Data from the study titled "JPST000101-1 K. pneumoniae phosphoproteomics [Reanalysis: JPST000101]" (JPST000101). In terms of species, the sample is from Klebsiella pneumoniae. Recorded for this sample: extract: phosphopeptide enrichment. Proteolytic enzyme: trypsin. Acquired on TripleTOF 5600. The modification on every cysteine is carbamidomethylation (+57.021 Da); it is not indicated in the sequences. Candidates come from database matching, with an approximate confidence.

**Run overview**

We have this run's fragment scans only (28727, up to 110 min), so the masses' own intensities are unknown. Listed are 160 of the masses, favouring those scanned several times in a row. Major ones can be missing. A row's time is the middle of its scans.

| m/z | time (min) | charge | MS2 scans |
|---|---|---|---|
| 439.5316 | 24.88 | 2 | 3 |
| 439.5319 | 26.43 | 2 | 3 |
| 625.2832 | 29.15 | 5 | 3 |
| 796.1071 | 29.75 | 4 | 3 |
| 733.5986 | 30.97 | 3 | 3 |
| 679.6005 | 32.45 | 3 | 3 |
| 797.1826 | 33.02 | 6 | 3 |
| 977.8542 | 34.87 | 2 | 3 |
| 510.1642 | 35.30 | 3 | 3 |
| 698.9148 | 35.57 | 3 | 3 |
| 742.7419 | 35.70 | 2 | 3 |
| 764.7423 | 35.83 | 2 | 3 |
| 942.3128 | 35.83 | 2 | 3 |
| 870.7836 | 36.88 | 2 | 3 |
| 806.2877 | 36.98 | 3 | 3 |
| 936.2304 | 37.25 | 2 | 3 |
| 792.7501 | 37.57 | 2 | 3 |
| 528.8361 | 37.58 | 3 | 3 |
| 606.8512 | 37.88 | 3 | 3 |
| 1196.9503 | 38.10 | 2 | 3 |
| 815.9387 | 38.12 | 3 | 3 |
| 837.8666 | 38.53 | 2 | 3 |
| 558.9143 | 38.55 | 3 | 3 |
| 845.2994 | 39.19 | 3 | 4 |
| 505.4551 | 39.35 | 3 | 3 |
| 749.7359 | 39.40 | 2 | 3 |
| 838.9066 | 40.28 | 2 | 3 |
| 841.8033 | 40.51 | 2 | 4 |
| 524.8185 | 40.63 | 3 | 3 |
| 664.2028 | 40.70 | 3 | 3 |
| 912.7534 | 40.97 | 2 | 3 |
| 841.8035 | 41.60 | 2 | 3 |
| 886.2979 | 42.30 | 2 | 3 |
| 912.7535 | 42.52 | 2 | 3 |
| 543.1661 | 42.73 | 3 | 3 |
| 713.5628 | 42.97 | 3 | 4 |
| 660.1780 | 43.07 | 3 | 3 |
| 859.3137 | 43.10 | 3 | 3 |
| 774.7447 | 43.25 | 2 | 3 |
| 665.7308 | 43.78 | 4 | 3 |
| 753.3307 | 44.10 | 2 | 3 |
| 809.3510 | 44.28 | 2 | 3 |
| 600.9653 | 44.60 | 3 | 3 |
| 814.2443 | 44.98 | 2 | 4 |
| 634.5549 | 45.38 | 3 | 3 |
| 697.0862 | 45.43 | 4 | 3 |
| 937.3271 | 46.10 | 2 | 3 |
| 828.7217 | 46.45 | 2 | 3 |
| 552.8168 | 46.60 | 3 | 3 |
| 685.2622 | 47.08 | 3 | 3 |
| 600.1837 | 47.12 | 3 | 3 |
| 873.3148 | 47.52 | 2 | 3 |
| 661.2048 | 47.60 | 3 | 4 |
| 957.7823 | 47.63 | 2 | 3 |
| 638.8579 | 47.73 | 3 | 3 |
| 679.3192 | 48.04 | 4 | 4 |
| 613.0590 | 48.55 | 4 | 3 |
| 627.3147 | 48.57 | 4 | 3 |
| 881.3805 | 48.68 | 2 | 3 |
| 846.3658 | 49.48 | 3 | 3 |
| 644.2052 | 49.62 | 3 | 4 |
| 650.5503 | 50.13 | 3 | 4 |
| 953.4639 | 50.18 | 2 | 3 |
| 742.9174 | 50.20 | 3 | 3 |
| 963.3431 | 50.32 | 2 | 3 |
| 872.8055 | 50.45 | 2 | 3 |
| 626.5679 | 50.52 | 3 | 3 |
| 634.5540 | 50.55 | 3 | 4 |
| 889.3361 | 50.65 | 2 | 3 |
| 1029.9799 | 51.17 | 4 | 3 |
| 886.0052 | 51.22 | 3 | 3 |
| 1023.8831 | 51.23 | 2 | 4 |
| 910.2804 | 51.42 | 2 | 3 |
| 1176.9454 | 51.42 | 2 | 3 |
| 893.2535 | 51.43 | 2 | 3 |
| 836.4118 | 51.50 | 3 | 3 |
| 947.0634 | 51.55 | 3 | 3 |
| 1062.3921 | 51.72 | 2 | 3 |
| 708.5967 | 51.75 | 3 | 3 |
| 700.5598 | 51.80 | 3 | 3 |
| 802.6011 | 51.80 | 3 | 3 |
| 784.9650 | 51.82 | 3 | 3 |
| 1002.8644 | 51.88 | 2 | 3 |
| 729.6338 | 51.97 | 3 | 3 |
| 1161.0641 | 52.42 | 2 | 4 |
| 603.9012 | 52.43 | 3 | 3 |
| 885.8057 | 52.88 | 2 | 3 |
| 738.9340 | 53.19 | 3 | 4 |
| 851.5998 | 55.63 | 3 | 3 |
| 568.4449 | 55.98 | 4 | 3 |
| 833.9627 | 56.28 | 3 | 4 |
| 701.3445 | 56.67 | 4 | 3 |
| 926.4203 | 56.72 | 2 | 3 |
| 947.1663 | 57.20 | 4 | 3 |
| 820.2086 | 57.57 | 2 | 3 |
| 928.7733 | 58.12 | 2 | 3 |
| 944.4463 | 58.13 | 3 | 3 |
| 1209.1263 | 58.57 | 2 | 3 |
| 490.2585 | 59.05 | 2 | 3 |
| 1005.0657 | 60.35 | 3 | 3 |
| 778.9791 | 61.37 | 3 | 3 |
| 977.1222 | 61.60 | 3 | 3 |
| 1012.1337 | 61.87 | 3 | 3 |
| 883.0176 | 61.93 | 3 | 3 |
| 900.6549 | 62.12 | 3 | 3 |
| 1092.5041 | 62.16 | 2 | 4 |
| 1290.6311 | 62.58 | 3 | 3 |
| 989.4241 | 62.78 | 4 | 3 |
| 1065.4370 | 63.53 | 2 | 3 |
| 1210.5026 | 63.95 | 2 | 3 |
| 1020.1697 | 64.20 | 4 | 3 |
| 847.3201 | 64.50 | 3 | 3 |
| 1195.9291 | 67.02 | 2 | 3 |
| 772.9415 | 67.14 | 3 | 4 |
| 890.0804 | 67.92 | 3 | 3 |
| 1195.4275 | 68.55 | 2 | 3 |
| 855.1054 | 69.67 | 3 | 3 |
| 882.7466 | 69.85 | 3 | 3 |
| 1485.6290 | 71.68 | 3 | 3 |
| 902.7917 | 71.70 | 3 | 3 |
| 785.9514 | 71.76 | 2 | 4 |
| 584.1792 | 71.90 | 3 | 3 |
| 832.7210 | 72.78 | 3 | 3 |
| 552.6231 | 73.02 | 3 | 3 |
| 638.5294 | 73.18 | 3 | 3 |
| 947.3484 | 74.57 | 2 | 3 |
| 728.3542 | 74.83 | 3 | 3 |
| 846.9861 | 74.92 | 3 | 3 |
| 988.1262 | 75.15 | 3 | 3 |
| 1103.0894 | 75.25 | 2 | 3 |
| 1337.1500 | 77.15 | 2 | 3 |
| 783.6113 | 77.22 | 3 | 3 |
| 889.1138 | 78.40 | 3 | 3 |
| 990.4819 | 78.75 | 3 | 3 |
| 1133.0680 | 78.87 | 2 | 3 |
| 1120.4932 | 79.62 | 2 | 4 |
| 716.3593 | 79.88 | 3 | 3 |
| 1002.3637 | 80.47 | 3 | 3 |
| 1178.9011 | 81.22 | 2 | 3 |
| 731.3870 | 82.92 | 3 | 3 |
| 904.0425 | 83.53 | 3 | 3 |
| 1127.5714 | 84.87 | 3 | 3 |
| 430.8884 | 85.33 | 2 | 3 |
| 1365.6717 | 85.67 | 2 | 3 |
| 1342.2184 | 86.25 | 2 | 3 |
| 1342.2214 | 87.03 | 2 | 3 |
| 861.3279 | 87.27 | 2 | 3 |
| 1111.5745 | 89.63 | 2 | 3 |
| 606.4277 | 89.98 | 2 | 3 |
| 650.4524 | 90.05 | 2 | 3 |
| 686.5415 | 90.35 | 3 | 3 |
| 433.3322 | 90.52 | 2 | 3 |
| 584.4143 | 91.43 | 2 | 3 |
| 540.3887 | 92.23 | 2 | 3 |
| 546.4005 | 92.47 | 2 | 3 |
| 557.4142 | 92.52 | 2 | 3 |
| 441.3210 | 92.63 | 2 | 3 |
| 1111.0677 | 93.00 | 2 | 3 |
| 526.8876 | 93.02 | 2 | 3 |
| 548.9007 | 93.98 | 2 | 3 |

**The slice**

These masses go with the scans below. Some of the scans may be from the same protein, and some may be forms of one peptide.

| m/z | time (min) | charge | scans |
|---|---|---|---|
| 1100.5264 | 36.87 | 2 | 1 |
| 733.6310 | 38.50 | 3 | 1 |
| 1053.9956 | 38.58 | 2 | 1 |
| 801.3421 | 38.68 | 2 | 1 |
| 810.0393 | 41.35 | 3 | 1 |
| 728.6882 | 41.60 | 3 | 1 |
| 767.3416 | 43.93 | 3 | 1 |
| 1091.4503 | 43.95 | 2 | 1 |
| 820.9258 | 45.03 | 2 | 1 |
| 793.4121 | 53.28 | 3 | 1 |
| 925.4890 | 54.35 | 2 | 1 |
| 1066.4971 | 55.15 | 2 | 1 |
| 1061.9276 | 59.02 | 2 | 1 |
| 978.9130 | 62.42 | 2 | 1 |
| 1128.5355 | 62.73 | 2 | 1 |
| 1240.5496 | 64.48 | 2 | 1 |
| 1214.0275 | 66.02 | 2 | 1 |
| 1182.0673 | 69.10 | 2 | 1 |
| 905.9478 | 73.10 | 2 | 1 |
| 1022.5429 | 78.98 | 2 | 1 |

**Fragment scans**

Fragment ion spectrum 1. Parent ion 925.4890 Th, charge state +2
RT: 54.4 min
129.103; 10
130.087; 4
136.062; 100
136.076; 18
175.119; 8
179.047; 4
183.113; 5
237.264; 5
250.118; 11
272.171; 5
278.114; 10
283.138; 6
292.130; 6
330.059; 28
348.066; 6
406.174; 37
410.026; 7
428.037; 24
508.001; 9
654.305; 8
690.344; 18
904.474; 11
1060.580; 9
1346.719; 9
Peptide: NYQVSVVGVTISAEQQK
Conf.: 90%
Annotation: b3 406.174 | y6 690.344 | immonium Y 136.076 | a2 250.118 | y8 904.474 | y1-H2O 129.103 | b2 278.114 | y10 1060.580 | y1-NH3 130.087

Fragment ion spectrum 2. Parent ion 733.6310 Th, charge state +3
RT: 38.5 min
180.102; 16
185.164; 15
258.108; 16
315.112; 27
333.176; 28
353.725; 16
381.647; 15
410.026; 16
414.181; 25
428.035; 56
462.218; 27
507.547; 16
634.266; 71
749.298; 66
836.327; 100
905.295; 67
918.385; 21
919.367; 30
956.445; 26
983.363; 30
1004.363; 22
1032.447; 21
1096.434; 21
Peptide: SGTDDDPGCVVIM[+15.9949]SN[+0.9840]GDEGEK
Conf.: 90%
Annotation: y8 836.327 | y6 634.266 | b9 905.295 | y7 749.298 | y9-CH4SO 919.367 | y9 983.363 | y3 333.176 | PGC internal 315.112 | y4 462.218 | PGCV internal 414.181 | b10 1004.363 | y10-CH4SO 1032.447

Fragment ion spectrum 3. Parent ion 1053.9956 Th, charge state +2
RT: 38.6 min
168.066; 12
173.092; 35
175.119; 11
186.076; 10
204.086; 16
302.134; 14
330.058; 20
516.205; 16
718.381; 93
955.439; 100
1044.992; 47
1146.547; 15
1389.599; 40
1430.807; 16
Peptide: EDRDANFIAQNDAGTTVNR
Conf.: 60%
Annotation: y7 718.381 | prec-H2O²⁺ 1044.992 | b12 1389.599 | b4 516.205 | y11 1146.547 | y1 175.119

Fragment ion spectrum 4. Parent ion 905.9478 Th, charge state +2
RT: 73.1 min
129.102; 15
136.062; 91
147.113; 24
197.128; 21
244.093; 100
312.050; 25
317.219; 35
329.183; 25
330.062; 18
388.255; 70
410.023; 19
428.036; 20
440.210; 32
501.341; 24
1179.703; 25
Peptide: AGDLTQS[+79.9663]EIESVIAAVK
Conf.: 30%
Alternative assignments: AGDLTQSEIES[+79.9663]VIAAVK (confidence 30%); AGDLT[+79.9663]QSEIESVIAAVK (confidence 30%)
Too few site-determining ions to place the modification firmly.
Annotation (first sequence): b3 244.093 | y4 388.255 | y3 317.219 | b5-H2O 440.210 | y5 501.341 | y1 147.113 | y1-H2O 129.102

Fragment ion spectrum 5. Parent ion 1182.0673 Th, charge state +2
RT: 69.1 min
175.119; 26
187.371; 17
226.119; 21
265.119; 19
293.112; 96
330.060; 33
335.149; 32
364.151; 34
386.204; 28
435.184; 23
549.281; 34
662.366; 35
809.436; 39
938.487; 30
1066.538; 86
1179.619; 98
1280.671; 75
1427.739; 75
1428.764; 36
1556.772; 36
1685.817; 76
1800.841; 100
Peptide: YEAAKDEEFTLQEFLTICR
Conf.: 99%
Annotation: y14 1800.841 | y9 1179.619 | b2 293.112 | y8 1066.538 | y13 1685.817 | y11 1427.739 | y10 1280.671 | y6 809.436 | y12 1556.772 | y5 662.366 | y4 549.281 | b3 364.151 | y2 335.149 | y7 938.487 | AAKD internal 386.204 | y1 175.119 | b4 435.184 | a2 265.119

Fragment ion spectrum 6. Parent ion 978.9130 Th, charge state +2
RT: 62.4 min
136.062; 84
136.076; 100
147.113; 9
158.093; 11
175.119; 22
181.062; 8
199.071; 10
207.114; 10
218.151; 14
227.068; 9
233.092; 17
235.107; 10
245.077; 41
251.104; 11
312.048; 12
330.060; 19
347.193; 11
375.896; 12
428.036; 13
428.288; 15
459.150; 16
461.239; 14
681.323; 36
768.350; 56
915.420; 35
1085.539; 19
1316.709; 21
Peptide: EDYSFDDGLFSGYNAEK
Conf.: 99%
Annotation: immonium Y 136.076 | y7 768.350 | b2 245.077 | y6 681.323 | y8 915.420 | y10 1085.539 | YS-H2O internal 233.092 | y4 461.239 | YS internal 251.104 | y3 347.193 | SF-CO internal 207.114 | SF internal 235.107 | b2-H2O 227.068 | y1 147.113

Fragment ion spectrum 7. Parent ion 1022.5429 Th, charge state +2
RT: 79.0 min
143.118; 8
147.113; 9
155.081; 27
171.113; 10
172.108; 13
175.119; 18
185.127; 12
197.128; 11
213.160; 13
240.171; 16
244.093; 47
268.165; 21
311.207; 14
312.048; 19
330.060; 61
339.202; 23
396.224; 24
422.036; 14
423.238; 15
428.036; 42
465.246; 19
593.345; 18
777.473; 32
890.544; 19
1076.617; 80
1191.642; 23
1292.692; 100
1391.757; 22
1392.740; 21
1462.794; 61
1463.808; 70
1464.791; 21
Peptide: GADAPGIAVTDGEILAGIFTR
Conf.: 99%
Annotation: y12 1292.692 | y10 1076.617 | y14 iso1 1463.808 | y14 1462.794 | b3 244.093 | y7 777.473 | PG internal 155.081 | APGI internal 339.202 | y11 1191.642 | y13 1391.757 | PGI internal 268.165 | y8 890.544 | y5 593.345 | y1 175.119 | y3 423.238 | IA internal 185.127 | GI internal 171.113 | GI-CO internal 143.118

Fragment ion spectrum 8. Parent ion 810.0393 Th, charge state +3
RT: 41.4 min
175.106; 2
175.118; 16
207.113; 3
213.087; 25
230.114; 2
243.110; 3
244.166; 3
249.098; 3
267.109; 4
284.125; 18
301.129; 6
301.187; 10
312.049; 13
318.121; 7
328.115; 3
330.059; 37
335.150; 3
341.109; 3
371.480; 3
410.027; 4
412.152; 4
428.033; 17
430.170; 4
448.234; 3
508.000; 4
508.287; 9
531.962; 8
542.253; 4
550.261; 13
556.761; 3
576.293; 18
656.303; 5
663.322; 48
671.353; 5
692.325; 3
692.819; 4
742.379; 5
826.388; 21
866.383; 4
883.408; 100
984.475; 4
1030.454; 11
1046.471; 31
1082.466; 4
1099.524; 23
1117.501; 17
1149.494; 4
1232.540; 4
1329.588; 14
Peptide: KLEHYAQNDPDAYGYSGALCR
Conf.: 99%
Annotation: y8 883.408 | y6 663.322 | y9 1046.471 | DP internal 213.087 | b9 1099.524 | y7 826.388 | PDA internal 284.125 | y5 576.293 | y10 1117.501 | y1 175.118 | y12 1329.588 | b9²⁺ 550.261 | b4 508.287 | y2-NH3 318.121 | HY internal 301.129 | b5 671.353 | b6 742.379 | b11²⁺ 656.303 | y11 1232.540 | EH internal 267.109 | EHY internal 430.170 | y8-NH3 866.383 | y2 335.150 | y3 448.234 | EH-H2O internal 249.098 | QN internal 243.110 | DPD internal 328.115

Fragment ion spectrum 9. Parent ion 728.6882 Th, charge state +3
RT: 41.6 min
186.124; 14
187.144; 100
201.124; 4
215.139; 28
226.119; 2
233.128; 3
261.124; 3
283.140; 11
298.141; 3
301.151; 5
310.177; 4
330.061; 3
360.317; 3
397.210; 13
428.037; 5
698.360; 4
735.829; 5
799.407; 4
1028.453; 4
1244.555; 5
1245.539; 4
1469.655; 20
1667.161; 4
Peptide: TIVTDGKPQTDNDTGMISYK
Conf.: 90%
Annotation: a2 187.144 | b2 215.139 | y13 1469.655 | GK internal 186.124 | y3 397.210 | y11 1244.555 | DGK internal 301.151 | y7 799.407 | y9 1028.453 | y2 310.177 | VT internal 201.124 | y6 698.360 | PQ internal 226.119

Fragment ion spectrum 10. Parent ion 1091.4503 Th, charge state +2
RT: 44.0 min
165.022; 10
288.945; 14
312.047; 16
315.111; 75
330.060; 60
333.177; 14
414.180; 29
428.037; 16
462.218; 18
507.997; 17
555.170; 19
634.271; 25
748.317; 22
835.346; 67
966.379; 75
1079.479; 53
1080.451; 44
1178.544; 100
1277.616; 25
Compared with scan 2, this peptide measures about 16.99 Da lighter. Recurring here: that scan's y3, y4 and y6. Moved by the same mass: scan 2's y9 to 966.379.
Peptide: SGTDDDPGCVVIMSNGDEGEK
Conf.: 90%
Annotation: y11 1178.544 | PGC internal 315.111 | y9 966.379 | y8 835.346 | y10 1079.479 | PGCV internal 414.180 | y12 1277.616 | y6 634.271 | y7 748.317 | y4 462.218 | y3 333.177

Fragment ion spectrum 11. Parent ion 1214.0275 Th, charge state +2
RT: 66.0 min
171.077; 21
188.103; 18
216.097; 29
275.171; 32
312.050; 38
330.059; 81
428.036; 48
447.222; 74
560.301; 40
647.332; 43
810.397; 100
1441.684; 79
Peptide: NTCTYCSVGCGLLMYSLGDGAK
Conf.: 90%
Annotation: y8 810.397 | y14 1441.684 | y5 447.222 | y7 647.332 | y6 560.301 | y3 275.171 | b2 216.097 | a2 188.103

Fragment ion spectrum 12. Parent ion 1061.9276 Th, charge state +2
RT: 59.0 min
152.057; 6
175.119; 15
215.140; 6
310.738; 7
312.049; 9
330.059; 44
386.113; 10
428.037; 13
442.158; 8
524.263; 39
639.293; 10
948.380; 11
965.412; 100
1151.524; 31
Peptide: S[+79.9663]SSCIEEVSVPNDDWYR
Conf.: 30%
Alternative assignments: SS[+79.9663]SCIEEVSVPNDDWYR (confidence 30%); SSS[+79.9663]CIEEVSVPNDDWYR (confidence 25%)
Too few site-determining ions to place the modification firmly.
Annotation (first sequence): y7 965.412 | y3 524.263 | y9 1151.524 | y1 175.119 | y7-NH3 948.380 | y4 639.293 | PNDD internal 442.158

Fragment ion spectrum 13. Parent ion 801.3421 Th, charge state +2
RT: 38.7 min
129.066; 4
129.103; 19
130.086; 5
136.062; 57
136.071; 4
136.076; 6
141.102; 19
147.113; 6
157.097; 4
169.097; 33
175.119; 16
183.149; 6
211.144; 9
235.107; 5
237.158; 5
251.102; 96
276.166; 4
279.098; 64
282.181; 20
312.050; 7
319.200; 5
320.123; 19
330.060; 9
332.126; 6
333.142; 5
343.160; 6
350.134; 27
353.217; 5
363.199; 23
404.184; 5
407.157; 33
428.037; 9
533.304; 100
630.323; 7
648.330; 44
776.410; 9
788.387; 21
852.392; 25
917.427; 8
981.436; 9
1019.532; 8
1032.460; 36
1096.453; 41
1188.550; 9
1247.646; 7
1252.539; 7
Peptide: DYAGVDEGM[+15.9949]N[+0.9840]GLSTR
Conf.: 99%
Annotation: y5 533.304 | a2 251.102 | b2 279.098 | y6 648.330 | y10 1096.453 | y10-CH4SO 1032.460 | b4 407.157 | b3 350.134 | y8 852.392 | y3 363.199 | y8-CH4SO 788.387 | GV-CO internal 129.103 | y1 175.119 | y12-CH4SO 1188.550 | y9 981.436 | y9-CH4SO 917.427 | y6-H2O 630.323 | y12 1252.539 | b3-H2O 332.126 | immonium Y 136.076 | AGVD internal 343.160 | YA internal 235.107 | GV internal 157.097 | y2 276.166 | AG internal 129.066

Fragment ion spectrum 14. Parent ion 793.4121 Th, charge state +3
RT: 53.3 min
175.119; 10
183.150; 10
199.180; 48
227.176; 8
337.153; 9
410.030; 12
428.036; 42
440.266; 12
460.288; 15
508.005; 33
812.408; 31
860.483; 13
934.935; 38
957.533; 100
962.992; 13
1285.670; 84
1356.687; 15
Peptide: LLNNSELTHAPCAPGTLETLAR
Conf.: 90%
Annotation: y9 957.533 | y12 1285.670 | a2 199.180 | y4 460.288 | y13 1356.687 | y8 860.483 | y1 175.119 | b2 227.176

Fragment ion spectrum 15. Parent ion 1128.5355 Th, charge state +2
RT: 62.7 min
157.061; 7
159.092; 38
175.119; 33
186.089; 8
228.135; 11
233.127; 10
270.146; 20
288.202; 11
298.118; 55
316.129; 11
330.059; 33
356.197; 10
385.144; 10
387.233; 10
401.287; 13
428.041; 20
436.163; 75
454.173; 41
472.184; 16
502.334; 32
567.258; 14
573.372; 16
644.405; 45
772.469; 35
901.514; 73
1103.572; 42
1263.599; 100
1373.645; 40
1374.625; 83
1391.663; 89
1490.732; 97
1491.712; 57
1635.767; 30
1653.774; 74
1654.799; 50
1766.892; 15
Peptide: EWSSLYVQCSDEQAATLLR
Conf.: 99%
Annotation: y11 1263.599 | y13 1490.732 | y12 1391.663 | y12-NH3 1374.625 | y14 1653.774 | y8 901.514 | b2-H2O 298.118 | y6 644.405 | y10 1103.572 | y12-H2O 1373.645 | immonium W 159.092 | y7 772.469 | y1 175.119 | y4 502.334 | y14-H2O 1635.767 | b4-H2O 472.184 | y5 573.372 | y15 1766.892 | y3 401.287 | VQ internal 228.135 | b2 316.129 | y2 288.202 | b3-H2O 385.144

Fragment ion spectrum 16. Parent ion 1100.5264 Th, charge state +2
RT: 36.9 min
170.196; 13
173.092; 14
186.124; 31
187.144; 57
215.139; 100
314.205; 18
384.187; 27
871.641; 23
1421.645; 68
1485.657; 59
Peptide: TIVTDGKPQTDNDTGM[+15.9949]ISYK
Conf.: 60%
Annotation: b2 215.139 | y13 1485.657 | a2 187.144 | GK internal 186.124 | b3 314.205

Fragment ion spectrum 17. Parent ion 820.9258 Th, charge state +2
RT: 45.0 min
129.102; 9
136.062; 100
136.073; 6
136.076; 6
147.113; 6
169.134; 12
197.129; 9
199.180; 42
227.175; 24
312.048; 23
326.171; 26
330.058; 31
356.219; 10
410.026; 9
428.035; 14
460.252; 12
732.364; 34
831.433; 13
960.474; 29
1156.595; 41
Peptide: LLEEPVEVSANPSTR
Conf.: 99%
Annotation: a2 199.180 | y11 1156.595 | y7 732.364 | y9 960.474 | EPV internal 326.171 | b2 227.175 | y8 831.433 | y4 460.252 | PV-CO internal 169.134 | b3 356.219 | PV internal 197.129

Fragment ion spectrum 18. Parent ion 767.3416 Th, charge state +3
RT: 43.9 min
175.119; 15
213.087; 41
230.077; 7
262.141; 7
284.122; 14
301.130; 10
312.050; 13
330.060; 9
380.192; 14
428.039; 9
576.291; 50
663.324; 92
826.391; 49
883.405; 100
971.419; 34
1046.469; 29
Compared with scan 8, the neutral mass is about 128.09 Da lighter. Shared peaks include scan 8's y1, y5, y6, y7, y8 and y9. Moved by the same mass: scan 8's b4 to 380.192 (b3 here), b9 to 971.419 (b8 here).
Peptide: LEHYAQNDPDAYGYSGALCR
Conf.: 90%
Annotation: y8 883.405 | y6 663.324 | y5 576.291 | y7 826.391 | DP internal 213.087 | b8 971.419 | y9 1046.469 | y1 175.119 | b3 380.192 | PDA internal 284.122 | HY internal 301.130 | ND internal 230.077

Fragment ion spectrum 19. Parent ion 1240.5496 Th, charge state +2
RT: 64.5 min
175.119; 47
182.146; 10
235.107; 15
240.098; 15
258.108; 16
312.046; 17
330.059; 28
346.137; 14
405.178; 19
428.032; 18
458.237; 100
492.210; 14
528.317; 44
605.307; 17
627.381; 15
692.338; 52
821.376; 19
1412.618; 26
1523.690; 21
Peptide: SFQEFTAEQGYELEESFPADR
Conf.: 90%
Annotation: y4 458.237 | y6 692.338 | y1 175.119 | y7 821.376 | FQE internal 405.178 | y5 605.307 | QE internal 258.108 | QE-H2O internal 240.098 | b2 235.107 | b3-NH3 346.137 | b4 492.210

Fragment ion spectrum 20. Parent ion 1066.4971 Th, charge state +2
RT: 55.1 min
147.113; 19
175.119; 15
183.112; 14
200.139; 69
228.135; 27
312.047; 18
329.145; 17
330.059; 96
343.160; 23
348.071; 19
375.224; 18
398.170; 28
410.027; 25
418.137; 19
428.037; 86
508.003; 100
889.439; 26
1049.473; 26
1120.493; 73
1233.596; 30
Peptide: NLDDGGVEVLACGEAEQVEK
Conf.: 90%
Annotation: y10 1120.493 | a2 200.139 | y11 1233.596 | b2 228.135 | y9 1049.473 | y8 889.439 | b3 343.160 | y1 147.113 | y3 375.224 | AEQ internal 329.145

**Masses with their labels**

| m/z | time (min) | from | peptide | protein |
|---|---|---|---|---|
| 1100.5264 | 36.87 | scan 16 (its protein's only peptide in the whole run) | TIVTDGKPQTDNDTGM[+15.9949]ISYK (uncertain) | Lipoprotein (A0A0J4XR98), if the peptide is right (rests on one peptide) |
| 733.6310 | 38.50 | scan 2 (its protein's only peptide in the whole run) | SGTDDDPGCVVIM[+15.9949]SN[+0.9840]GDEGEK | Alpha-amylase (A0A919HPV1) (rests on one peptide) |
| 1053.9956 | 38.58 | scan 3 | EDRDANFIAQNDAGTTVNR (uncertain) | fdnG, if the peptide is right |
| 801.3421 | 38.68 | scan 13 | DYAGVDEGM[+15.9949]N[+0.9840]GLSTR | yeaG |
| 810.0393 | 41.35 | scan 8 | KLEHYAQNDPDAYGYSGALCR | yeaG |
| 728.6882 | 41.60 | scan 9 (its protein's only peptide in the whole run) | TIVTDGKPQTDNDTGMISYK | Lipoprotein (A0A0J4XR98) (rests on one peptide) |
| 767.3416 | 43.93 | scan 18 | LEHYAQNDPDAYGYSGALCR | yeaG |
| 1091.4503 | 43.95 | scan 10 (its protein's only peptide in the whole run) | SGTDDDPGCVVIMSNGDEGEK | Alpha-amylase (A0A919HPV1) (rests on one peptide) |
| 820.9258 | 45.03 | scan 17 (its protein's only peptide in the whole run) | LLEEPVEVSANPSTR | srmB (rests on one peptide) |
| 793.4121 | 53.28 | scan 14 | LLNNSELTHAPCAPGTLETLAR | yeaG |
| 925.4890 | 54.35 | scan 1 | NYQVSVVGVTISAEQQK | Cyclopropane fatty acyl phospholipid synthase (A0ABD7J671) |
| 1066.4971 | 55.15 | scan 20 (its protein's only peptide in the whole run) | NLDDGGVEVLACGEAEQVEK | yccX (rests on one peptide) |
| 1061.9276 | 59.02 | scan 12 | S[+79.9663]SSCIEEVSVPNDDWYR (site uncertain) | Cyclopropane fatty acyl phospholipid synthase (A0ABD7J671) |
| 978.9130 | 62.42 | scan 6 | EDYSFDDGLFSGYNAEK | fdnG |
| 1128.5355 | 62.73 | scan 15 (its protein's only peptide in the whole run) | EWSSLYVQCSDEQAATLLR | pdxB (rests on one peptide) |
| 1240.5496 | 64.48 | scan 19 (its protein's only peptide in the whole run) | SFQEFTAEQGYELEESFPADR | KPN78578_25800 (rests on one peptide) |
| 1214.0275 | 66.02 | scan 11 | NTCTYCSVGCGLLMYSLGDGAK | fdnG |
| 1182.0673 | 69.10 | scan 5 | YEAAKDEEFTLQEFLTICR | yeaG |
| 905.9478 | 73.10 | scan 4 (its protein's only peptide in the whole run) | AGDLTQS[+79.9663]EIESVIAAVK (site uncertain) | Protein of uncharacterized function (DUF1451) (A0A2X3DFL9) (rests on one peptide) |
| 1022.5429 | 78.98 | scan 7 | GADAPGIAVTDGEILAGIFTR | fdnG |

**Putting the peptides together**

- Scans 1 and 12: 2 peptides of Cyclopropane fatty acyl phospholipid synthase (EAO17_01745, A0ABD7J671). These scans cover residues 2-18 and 188-204 of its 382 residues.
- Scans 5, 8, 13, 14 and 18: 5 peptides of Serine/threonine kinase YeaG (yeaG, W9BP09). These scans cover residues 11-29, 233-253, 345-366 and 408-422 of its 644 residues.
- Scans 6, 7 and 11: 3 peptides of Formate dehydrogenase-N subunit alpha (fdnG, A0A483RLX4). These scans cover residues 48-69, 314-330 and 639-659 of its 1016 residues. Scan 3 may belong here too.